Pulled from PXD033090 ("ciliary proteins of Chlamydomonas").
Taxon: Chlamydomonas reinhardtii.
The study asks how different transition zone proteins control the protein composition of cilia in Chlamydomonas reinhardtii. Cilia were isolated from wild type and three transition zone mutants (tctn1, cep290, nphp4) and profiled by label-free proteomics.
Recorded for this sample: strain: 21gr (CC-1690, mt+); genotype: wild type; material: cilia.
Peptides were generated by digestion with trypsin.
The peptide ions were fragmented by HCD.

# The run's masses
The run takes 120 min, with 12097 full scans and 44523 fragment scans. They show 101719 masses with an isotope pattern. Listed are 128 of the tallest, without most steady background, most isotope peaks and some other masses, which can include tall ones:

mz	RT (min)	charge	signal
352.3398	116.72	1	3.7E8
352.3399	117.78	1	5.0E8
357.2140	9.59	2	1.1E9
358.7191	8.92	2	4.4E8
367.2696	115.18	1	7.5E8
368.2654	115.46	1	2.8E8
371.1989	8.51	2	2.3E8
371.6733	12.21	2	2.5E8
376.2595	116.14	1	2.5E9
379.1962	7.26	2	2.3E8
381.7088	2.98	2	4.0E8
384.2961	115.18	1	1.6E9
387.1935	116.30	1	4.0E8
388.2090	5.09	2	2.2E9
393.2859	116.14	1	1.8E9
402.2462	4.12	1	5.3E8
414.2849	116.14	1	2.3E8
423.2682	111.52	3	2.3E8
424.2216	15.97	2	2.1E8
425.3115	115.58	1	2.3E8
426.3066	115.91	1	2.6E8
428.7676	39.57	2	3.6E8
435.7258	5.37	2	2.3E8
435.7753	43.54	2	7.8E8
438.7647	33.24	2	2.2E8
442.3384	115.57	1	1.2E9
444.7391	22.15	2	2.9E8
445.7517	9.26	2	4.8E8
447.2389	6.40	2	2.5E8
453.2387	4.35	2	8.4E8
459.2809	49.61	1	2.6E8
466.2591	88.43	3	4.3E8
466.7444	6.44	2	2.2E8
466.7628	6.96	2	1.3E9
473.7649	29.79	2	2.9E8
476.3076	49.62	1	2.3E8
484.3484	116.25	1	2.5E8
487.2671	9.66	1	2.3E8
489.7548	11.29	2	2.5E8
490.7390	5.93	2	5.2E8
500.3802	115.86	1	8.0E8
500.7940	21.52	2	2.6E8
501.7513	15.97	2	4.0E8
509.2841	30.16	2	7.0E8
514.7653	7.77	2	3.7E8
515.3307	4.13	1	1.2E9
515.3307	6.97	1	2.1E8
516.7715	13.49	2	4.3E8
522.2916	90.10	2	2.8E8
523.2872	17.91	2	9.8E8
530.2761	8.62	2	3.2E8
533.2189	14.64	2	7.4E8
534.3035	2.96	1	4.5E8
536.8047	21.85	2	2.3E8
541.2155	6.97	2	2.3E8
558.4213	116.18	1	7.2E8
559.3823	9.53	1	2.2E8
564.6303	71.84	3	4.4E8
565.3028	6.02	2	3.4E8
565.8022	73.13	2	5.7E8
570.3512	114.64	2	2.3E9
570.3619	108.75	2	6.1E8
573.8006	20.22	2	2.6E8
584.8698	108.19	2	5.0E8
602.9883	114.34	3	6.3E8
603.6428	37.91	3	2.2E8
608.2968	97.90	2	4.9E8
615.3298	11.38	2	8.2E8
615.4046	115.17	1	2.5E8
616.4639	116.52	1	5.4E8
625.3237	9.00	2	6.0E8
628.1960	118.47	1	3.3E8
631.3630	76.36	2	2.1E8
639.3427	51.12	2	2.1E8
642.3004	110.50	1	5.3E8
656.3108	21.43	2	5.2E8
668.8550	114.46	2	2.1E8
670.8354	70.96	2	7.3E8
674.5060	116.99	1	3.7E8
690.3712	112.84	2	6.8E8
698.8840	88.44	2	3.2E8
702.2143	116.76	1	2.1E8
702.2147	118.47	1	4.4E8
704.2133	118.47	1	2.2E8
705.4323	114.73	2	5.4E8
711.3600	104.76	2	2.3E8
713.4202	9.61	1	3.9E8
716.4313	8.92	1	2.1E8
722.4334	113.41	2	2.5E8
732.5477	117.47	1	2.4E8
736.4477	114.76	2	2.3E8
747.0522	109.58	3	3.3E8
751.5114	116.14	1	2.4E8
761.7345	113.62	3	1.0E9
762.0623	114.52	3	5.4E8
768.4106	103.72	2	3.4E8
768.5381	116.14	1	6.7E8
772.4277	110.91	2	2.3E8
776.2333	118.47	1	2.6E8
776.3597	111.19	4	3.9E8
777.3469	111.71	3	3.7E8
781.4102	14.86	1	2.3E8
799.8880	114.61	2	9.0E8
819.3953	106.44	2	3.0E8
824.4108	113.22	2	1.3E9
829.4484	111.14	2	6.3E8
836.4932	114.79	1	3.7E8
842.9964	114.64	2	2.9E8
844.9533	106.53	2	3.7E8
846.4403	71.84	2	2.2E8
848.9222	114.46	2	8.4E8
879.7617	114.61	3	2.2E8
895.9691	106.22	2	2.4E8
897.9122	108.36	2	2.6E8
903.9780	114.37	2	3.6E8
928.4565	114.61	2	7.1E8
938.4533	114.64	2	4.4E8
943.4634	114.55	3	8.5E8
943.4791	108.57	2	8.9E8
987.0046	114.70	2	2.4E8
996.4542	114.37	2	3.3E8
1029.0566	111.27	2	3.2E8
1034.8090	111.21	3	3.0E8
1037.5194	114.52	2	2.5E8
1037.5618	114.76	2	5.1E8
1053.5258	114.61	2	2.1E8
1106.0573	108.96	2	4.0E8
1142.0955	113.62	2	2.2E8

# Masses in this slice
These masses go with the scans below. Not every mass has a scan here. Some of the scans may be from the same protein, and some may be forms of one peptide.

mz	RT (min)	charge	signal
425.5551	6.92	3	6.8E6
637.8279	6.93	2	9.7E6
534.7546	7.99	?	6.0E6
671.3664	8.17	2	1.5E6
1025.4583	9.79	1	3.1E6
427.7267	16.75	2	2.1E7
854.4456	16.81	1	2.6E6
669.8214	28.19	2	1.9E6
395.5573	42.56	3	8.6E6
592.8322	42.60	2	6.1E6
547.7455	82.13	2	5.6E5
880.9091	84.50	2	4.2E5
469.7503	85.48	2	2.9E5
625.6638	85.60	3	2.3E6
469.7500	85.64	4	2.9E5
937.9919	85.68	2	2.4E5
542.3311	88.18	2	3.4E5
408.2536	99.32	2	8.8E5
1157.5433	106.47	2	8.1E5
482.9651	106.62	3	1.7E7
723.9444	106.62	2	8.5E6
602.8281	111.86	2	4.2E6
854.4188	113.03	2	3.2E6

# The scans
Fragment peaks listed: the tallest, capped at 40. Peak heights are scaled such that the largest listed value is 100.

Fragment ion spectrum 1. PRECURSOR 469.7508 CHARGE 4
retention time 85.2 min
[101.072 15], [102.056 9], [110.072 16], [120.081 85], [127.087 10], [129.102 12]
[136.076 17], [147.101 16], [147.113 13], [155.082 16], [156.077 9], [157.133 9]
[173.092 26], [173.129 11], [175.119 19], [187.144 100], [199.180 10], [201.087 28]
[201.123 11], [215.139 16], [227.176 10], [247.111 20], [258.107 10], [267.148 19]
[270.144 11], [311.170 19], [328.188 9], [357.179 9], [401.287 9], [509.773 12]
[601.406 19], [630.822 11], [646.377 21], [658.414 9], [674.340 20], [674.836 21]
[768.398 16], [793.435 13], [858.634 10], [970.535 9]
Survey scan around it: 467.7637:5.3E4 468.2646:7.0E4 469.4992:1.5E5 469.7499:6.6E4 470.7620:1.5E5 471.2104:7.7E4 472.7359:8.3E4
Interpretation: TLAELSGGQHLDHDLIR with an M+1 precursor, 0.90
Labelled peaks:
y(1) 175.12
y(3) 401.29
y(6) 768.40
y(8)++ 509.77
y(11)++ 630.82
y(12)++ 674.34
b(2) 215.14
a(2) 187.14
Q immonium 101.07
E immonium 102.06
H immonium 110.07
y(12)++ iso1 674.84

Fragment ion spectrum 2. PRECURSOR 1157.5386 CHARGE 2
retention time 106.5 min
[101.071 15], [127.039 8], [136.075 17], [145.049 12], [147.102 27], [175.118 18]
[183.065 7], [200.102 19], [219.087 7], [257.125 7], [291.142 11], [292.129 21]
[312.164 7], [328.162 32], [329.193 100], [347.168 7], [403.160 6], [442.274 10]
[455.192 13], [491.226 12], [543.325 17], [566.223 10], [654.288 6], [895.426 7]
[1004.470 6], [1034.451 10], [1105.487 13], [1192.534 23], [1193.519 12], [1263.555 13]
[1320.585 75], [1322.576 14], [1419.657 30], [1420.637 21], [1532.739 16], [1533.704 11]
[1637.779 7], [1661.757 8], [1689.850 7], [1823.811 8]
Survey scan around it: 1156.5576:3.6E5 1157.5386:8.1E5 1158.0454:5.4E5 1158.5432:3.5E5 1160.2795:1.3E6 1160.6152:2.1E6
Interpretation: AQQYYQLVGASASEC[Carbamidomethyl]DTIPGR, 0.90
Labelled peaks:
y(1) 175.12
y(3) 329.19
y(4) 442.27
y(5) 543.33
y(9) 1034.45
y(10) 1105.49
y(11) 1192.53
y(12) 1263.56
y(13) 1320.59
y(14) 1419.66
y(15) 1532.74
b(2) 200.10
b(3) 328.16
b(4) 491.23
b(5) 654.29
b(7) 895.43
y(3)-NH3 312.16
internal QQ 257.13
internal QY 292.13
internal QYY 455.19
Q immonium 101.07
Y immonium 136.08

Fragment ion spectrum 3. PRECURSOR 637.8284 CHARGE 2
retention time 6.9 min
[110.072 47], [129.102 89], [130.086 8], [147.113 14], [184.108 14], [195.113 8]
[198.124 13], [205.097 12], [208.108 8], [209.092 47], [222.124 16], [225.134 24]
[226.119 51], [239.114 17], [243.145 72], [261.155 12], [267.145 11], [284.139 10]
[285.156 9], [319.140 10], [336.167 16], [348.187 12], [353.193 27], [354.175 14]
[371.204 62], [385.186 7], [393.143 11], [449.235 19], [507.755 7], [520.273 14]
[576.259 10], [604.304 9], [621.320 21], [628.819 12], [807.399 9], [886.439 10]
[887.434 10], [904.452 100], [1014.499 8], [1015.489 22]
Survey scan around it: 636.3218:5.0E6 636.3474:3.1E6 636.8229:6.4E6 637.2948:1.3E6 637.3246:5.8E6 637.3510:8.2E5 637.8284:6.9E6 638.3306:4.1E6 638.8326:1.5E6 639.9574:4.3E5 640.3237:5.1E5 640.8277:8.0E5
Interpretation: NKQPWTATSNK, 0.99
Labelled peaks:
y(1) 147.11
y(2) 261.16
y(3) 348.19
y(4) 449.24
y(5) 520.27
y(6) 621.32
y(7) 807.40
y(8) 904.45
b(2) 243.15
b(3) 371.20
b(9) 1014.50
b(9)++ 507.76
y(1)-H2O 129.10
y(1)-NH3 130.09
y(8)-H2O 886.44
y(9)-NH3 1015.49
b(2)-H2O 225.13
b(2)-NH3 226.12
b(3)-H2O 353.19
b(3)-NH3 354.18
prec-H2O++ 628.82
internal PW 284.14
internal PWT 385.19

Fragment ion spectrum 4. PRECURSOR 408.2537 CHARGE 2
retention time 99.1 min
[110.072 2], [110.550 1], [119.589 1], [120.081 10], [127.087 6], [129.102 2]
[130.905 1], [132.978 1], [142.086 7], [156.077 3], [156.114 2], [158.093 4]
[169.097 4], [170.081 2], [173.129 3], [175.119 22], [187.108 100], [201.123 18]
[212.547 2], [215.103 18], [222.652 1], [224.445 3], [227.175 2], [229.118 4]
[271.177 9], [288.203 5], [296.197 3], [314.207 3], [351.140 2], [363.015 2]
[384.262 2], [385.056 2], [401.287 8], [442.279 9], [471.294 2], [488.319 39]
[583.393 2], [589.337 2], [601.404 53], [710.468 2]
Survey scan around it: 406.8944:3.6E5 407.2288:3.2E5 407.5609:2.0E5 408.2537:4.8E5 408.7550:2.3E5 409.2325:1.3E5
Interpretation: DVISLLR, 0.99
Labelled peaks:
y(1) 175.12
y(2) 288.20
y(3) 401.29
y(4) 488.32
y(5) 601.40
b(2) 215.10
y(1)-NH3 158.09
y(2)-NH3 271.18
y(3)-NH3 384.26
y(4)-NH3 471.29
y(5)-H2O 583.39
a(2) 187.11
internal IS-CO 173.13
internal IS 201.12
internal LL 227.18
internal ISL-H2O 296.20
internal ISL 314.21

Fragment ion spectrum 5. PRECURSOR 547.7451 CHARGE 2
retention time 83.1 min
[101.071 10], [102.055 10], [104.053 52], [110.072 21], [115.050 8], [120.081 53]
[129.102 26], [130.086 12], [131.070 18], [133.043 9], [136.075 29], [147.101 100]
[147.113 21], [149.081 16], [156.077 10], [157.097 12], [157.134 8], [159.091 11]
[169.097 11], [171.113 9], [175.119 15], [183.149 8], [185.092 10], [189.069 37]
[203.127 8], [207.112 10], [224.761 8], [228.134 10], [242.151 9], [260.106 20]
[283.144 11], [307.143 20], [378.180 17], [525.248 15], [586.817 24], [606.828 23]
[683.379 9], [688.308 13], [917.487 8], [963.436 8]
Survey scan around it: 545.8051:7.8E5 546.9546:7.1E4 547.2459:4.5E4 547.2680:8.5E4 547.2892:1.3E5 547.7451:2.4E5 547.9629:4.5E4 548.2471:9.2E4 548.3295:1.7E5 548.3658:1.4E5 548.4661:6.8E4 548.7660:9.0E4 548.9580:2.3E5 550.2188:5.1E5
Interpretation: MGAFYFAC[Carbamidomethyl]K, 0.99
Labelled peaks:
y(1) 147.11
y(2) 307.14
y(3) 378.18
y(4) 525.25
y(5) 688.31
y(8) 963.44
b(2) 189.07
b(3) 260.11
y(1)-H2O 129.10
y(1)-NH3 130.09
M immonium 104.05
F immonium 120.08
C(cam) immonium 133.04
Y immonium 136.08

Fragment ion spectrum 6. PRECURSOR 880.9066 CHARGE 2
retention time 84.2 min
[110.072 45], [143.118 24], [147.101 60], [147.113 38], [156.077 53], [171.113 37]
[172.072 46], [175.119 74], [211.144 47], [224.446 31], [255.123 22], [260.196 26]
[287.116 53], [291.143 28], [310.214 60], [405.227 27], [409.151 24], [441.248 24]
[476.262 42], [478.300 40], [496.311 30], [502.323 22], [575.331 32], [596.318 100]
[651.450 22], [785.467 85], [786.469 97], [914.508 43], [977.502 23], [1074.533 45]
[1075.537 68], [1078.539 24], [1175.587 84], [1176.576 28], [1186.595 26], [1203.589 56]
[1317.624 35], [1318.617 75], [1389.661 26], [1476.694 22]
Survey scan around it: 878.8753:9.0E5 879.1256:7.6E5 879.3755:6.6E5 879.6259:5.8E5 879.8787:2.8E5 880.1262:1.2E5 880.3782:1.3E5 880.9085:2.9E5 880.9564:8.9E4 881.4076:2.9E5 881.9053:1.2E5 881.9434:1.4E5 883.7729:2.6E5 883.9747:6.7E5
Interpretation: GNNSADQC[Carbamidomethyl]EPIVAVMR, 0.99
Labelled peaks:
y(1) 175.12
y(3) 405.23
y(4) 476.26
y(5) 575.33
y(7) 785.47
y(8) 914.51
y(9) 1074.53
y(11) 1317.62
b(2) 172.07
internal PIV 310.21

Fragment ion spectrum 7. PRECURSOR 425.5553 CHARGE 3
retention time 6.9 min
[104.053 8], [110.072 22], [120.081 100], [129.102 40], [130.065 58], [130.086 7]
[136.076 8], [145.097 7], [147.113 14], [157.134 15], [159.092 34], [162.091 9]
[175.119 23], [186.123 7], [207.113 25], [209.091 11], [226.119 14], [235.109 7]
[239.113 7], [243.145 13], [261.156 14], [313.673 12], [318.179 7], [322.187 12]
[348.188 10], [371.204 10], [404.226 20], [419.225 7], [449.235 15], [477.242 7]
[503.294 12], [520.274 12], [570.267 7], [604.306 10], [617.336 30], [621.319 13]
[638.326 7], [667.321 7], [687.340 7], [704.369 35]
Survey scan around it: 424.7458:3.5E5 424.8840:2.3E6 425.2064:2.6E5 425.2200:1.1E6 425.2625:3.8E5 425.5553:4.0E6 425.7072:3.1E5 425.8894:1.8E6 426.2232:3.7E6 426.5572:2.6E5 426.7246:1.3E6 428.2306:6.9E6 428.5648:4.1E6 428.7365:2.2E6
The same neutral mass as scan 3, at another charge and at about the same time. The peaks in common include scan 3's b(2), b(3), y(1), y(2), y(3), y(4), y(5) and y(6).
Interpretation: NKQPWTATSNK, 0.99
Labelled peaks:
y(1) 147.11
y(2) 261.16
y(3) 348.19
y(4) 449.24
y(5) 520.27
y(6) 621.32
b(2) 243.15
b(3) 371.20
y(1)-H2O 129.10
y(1)-NH3 130.09
b(2)-NH3 226.12
W immonium 159.09

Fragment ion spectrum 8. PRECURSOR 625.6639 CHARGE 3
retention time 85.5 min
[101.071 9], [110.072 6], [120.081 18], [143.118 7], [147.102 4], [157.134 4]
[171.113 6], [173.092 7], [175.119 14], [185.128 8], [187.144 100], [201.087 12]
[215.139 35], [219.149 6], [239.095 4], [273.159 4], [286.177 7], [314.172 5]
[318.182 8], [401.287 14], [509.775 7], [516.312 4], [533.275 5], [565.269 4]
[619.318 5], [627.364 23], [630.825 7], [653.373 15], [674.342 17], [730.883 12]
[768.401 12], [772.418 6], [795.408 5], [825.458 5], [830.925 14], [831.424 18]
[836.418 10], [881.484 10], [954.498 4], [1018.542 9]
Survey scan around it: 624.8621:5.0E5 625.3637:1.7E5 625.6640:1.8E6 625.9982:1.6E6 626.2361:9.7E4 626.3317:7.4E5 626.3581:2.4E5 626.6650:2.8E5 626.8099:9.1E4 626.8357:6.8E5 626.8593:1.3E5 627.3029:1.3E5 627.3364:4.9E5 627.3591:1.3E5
Interpretation: TLAELSGGQHLDHDLIR, 0.99
Labelled peaks:
y(1) 175.12
y(3) 401.29
y(4) 516.31
y(5) 653.37
y(6) 768.40
y(7) 881.48
y(8) 1018.54
y(8)++ 509.78
y(11)++ 630.83
y(12)++ 674.34
y(13)++ 730.88
y(14)++ 795.41
y(15)++ 830.93
b(2) 215.14
b(3) 286.18
y(5)-H2O++ 318.18
a(2) 187.14
internal LA-CO 157.13
internal AE-CO 173.09
internal LA 185.13
internal AE 201.09
internal LAE 314.17
Q immonium 101.07
H immonium 110.07
y(15)++ iso1 831.42

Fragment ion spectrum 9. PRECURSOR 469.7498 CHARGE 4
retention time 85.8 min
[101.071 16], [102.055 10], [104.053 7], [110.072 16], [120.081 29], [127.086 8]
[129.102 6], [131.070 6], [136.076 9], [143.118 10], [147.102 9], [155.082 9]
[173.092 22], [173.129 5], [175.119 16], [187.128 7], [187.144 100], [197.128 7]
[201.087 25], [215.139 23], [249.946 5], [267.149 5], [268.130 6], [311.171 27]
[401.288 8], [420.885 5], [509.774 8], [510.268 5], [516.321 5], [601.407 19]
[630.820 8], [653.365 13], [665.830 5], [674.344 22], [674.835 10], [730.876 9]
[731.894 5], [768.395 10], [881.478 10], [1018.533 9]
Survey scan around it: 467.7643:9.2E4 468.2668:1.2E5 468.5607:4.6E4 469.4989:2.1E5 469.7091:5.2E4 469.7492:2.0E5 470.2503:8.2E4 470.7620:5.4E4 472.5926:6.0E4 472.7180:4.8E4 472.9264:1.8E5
Interpretation: TLAELSGGQHLDHDLIR with an M+1 precursor, 0.99
Labelled peaks:
y(1) 175.12
y(3) 401.29
y(4) 516.32
y(5) 653.37
y(6) 768.40
y(7) 881.48
y(8) 1018.53
y(8)++ 509.77
y(11)++ 630.82
y(11)+++ 420.89
y(12)++ 674.34
y(13)++ 730.88
b(2) 215.14
y(12)-NH3++ 665.83
b(2)-H2O 197.13
a(2) 187.14
internal AE-CO 173.09
internal AE 201.09
Q immonium 101.07
E immonium 102.06
H immonium 110.07

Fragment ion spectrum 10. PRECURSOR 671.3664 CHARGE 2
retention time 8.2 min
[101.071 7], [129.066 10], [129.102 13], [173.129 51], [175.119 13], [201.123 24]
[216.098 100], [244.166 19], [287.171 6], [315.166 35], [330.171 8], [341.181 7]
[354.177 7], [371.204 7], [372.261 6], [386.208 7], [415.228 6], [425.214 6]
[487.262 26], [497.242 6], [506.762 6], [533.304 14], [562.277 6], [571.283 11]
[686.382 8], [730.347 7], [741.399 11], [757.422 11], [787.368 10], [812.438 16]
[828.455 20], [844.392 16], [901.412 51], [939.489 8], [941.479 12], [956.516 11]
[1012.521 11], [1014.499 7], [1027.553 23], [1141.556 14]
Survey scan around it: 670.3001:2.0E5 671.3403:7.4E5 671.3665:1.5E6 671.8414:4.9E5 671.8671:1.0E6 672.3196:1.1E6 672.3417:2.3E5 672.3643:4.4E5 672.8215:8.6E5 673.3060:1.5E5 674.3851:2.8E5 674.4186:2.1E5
Interpretation: TNVAQAAANEKPK, 0.90
Labelled peaks:
y(2) 244.17
y(3) 372.26
y(6) 686.38
y(7) 757.42
y(8) 828.46
y(9) 956.52
y(10) 1027.55
b(2) 216.10
b(3) 315.17
b(4) 386.21
y(1)-H2O 129.10
y(9)-NH3 939.49
a(3) 287.17
Q immonium 101.07

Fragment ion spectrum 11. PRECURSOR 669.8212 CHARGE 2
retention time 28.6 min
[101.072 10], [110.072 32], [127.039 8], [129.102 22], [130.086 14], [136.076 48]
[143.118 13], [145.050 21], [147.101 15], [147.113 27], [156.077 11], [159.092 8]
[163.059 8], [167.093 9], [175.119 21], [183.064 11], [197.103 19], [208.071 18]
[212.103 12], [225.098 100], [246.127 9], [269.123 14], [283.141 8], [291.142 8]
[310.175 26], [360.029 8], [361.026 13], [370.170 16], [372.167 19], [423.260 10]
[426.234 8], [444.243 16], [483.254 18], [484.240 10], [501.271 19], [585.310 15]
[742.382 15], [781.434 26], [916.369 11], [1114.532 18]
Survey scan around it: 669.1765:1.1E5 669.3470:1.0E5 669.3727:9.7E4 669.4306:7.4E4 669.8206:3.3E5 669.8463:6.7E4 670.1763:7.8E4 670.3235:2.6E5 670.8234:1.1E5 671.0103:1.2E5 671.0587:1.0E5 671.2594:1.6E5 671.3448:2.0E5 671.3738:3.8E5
Interpretation: SHFQEATDIYK, 0.99
Labelled peaks:
y(1) 147.11
y(2) 310.18
y(3) 423.26
y(8)++ 484.24
y(9) 1114.53
b(2) 225.10
b(3) 372.17
y(1)-H2O 129.10
y(1)-NH3 130.09
a(2) 197.10
Q immonium 101.07
H immonium 110.07
Y immonium 136.08

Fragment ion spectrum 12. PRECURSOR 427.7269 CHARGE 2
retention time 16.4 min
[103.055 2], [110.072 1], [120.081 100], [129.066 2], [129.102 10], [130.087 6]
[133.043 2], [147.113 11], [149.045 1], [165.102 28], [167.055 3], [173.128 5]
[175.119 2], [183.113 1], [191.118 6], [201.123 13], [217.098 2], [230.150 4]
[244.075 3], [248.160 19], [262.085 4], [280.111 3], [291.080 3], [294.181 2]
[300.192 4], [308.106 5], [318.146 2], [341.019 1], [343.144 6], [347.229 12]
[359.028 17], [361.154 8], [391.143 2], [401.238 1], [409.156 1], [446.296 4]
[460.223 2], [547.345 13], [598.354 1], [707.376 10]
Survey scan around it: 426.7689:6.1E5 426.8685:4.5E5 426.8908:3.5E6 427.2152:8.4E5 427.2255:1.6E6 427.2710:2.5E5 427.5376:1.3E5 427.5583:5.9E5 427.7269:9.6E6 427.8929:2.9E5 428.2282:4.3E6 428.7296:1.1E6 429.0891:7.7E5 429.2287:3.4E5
Interpretation: FC[Carbamidomethyl]TVVTK, 0.99
Labelled peaks:
y(1) 147.11
y(2) 248.16
y(3) 347.23
y(4) 446.30
y(5) 547.35
y(6) 707.38
b(2) 308.11
b(3) 409.16
y(1)-H2O 129.10
y(1)-NH3 130.09
y(2)-H2O 230.15
b(3)-H2O 391.14
a(2) 280.11
internal TV-CO 173.13
internal TV-H2O 183.11
internal TV 201.12
internal C[Carbamidomethyl]T-H2O 244.08
internal C[Carbamidomethyl]T 262.09
internal TVV 300.19
internal C[Carbamidomethyl]TV-H2O 343.14
internal C[Carbamidomethyl]TV 361.15
internal TVVT 401.24
internal C[Carbamidomethyl]TVV 460.22
F immonium 120.08
C(cam) immonium 133.04

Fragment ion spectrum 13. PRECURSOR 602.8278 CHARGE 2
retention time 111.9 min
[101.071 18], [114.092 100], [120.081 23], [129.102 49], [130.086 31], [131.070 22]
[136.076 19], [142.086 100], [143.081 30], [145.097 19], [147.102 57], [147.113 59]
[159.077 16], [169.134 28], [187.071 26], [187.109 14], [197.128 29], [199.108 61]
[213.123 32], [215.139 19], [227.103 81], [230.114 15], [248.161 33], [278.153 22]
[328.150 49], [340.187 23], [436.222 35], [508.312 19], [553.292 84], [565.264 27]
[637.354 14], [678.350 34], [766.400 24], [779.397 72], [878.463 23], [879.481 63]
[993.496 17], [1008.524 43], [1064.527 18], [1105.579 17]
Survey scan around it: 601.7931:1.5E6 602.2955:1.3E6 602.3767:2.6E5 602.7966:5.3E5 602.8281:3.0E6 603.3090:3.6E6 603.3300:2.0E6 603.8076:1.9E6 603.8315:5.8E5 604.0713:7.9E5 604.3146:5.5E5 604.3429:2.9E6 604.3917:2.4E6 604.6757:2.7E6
Interpretation: VPELEEFLTK, 0.99
Labelled peaks:
y(1) 147.11
y(2) 248.16
y(4) 508.31
y(5) 637.35
y(6) 766.40
y(7) 879.48
y(8) 1008.52
y(9) 1105.58
y(9)++ 553.29
b(2) 197.13
y(1)-H2O 129.10
y(1)-NH3 130.09
a(2) 169.13
internal PEL 340.19
F immonium 120.08

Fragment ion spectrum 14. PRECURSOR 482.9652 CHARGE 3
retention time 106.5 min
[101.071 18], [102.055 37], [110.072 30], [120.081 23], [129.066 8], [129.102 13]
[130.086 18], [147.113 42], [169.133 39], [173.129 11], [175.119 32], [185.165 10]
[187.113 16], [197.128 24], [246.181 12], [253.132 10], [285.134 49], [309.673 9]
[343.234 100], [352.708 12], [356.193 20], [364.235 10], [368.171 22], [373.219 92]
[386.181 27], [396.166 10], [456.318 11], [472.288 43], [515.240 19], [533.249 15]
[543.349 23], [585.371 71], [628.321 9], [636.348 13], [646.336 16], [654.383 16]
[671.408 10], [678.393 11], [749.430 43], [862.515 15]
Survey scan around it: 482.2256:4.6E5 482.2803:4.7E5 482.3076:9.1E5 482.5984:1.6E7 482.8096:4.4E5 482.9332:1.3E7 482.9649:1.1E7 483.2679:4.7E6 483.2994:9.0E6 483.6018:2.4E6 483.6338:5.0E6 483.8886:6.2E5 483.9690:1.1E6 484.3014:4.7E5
Interpretation: ILHSINALLVPTR, 0.99
Labelled peaks:
y(1) 175.12
y(3) 373.22
y(3)++ 187.11
y(4) 472.29
y(5) 585.37
b(3) 364.24
b(6) 678.39
b(7) 749.43
b(8) 862.52
y(3)-NH3 356.19
H immonium 110.07
Likely also present: FHTFLEQSLPVK, charge 3, m/z 482.60; its peaks: y(1) 147.11, y(2) 246.18, b(2) 285.13, y(3) 343.23, b(3) 386.18, y(4) 456.32, b(4) 533.25, y(5) 543.35, b(5) 646.34, y(6) 671.41

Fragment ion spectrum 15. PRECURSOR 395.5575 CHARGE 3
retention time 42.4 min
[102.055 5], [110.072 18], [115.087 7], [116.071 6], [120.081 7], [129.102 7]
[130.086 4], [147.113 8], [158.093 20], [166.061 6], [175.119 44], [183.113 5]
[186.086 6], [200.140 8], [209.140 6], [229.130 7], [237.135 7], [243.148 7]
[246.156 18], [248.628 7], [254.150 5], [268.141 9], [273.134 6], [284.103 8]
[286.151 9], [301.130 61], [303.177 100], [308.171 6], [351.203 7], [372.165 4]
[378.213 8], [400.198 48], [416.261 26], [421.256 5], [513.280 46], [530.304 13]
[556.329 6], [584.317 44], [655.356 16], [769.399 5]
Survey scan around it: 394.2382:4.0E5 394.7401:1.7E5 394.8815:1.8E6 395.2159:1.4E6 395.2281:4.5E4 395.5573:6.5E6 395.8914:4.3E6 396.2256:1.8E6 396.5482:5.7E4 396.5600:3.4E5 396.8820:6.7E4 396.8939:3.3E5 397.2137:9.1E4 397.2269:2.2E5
Interpretation: YHVLAANLGAR, 0.99
Labelled peaks:
y(1) 175.12
y(2) 246.16
y(3) 303.18
y(4) 416.26
y(5) 530.30
b(2) 301.13
b(3) 400.20
b(4) 513.28
b(5) 584.32
b(6) 655.36
b(7) 769.40
y(1)-NH3 158.09
y(2)-NH3 229.13
y(3)-NH3 286.15
a(2) 273.13
internal AN 186.09
internal HV-CO 209.14
internal HV 237.14
internal HVLA 421.26
H immonium 110.07

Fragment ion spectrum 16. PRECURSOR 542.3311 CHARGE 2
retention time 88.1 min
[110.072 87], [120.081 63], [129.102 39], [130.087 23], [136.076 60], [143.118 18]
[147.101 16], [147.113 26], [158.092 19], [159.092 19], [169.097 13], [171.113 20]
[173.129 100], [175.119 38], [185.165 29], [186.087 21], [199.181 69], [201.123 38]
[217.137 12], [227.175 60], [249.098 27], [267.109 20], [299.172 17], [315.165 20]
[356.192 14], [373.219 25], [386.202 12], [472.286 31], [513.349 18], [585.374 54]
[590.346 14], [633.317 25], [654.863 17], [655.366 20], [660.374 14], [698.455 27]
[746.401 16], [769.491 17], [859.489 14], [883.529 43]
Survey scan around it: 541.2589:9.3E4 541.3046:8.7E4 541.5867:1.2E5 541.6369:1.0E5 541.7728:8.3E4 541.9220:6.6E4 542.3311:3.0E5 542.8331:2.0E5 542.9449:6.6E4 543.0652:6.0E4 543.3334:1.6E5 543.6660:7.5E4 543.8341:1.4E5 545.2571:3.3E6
Compared with scan 14, the neutral mass is about 363.23 Da lighter. Recurring here: scan 14's y(1), y(3), y(4) and y(5). Shifted by that mass: scan 14's b(6) to 315.17 (b(3) here), b(7) to 386.20 (b(4) here).
Interpretation: SINALLVPTR, 0.99
Labelled peaks:
y(1) 175.12
y(3) 373.22
y(4) 472.29
y(5) 585.37
y(6) 698.46
y(7) 769.49
y(8) 883.53
b(2) 201.12
b(3) 315.17
b(4) 386.20
y(1)-NH3 158.09
y(3)-NH3 356.19
a(2) 173.13
internal INA 299.17

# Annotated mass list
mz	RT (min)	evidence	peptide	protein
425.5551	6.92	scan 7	NKQPWTATSNK	FAS1 domain-containing protein (A0A2K3DDA0)
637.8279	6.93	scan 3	NKQPWTATSNK	FAS1 domain-containing protein (A0A2K3DDA0)
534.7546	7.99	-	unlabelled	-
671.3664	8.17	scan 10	TNVAQAAANEKPK	DYF13
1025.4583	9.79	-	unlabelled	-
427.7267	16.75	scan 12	FC[Carbamidomethyl]TVVTK	FAS1 domain-containing protein (A0A2K3DDA0)
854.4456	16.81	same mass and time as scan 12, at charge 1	FC[Carbamidomethyl]TVVTK	FAS1 domain-containing protein (A0A2K3DDA0)
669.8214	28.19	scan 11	SHFQEATDIYK	DYF13
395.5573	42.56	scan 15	YHVLAANLGAR	FAS1 domain-containing protein (A0A2K3DDA0)
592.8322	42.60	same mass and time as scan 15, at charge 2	YHVLAANLGAR	FAS1 domain-containing protein (A0A2K3DDA0)
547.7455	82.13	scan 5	MGAFYFAC[Carbamidomethyl]K	DYF13
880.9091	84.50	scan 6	GNNSADQC[Carbamidomethyl]EPIVAVMR	DYF13
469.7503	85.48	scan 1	TLAELSGGQHLDHDLIR with an M+1 precursor	DYF13
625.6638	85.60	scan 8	TLAELSGGQHLDHDLIR	DYF13
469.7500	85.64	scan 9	TLAELSGGQHLDHDLIR with an M+1 precursor	DYF13
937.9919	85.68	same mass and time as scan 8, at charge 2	TLAELSGGQHLDHDLIR	DYF13
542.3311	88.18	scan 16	SINALLVPTR	FAS1 domain-containing protein (A0A2K3DDA0)
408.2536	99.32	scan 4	DVISLLR	DYF13
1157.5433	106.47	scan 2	AQQYYQLVGASASEC[Carbamidomethyl]DTIPGR	DYF13
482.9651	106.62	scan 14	ILHSINALLVPTR	FAS1 domain-containing protein (A0A2K3DDA0)
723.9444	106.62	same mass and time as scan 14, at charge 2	ILHSINALLVPTR	FAS1 domain-containing protein (A0A2K3DDA0)
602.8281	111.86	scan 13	VPELEEFLTK	DYF13
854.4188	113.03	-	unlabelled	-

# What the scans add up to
- Scans 1, 2, 4, 5, 6, 8, 9, 10, 11 and 13: 8 peptides of Intraflagellar transport protein 56 (DYF13, A8JA42). These scans cover residues 14-36, 165-175, 245-261, 342-362, 474-482 and 523-545 of its 555 residues.
- Scans 3, 7, 12, 14, 15 and 16: 5 peptides of FAS1 domain-containing protein (CHLRE_09g394200v5, A0A2K3DDA0). These scans cover residues 52-62, 94-100, 112-122 and 201-213 of its 1496 residues.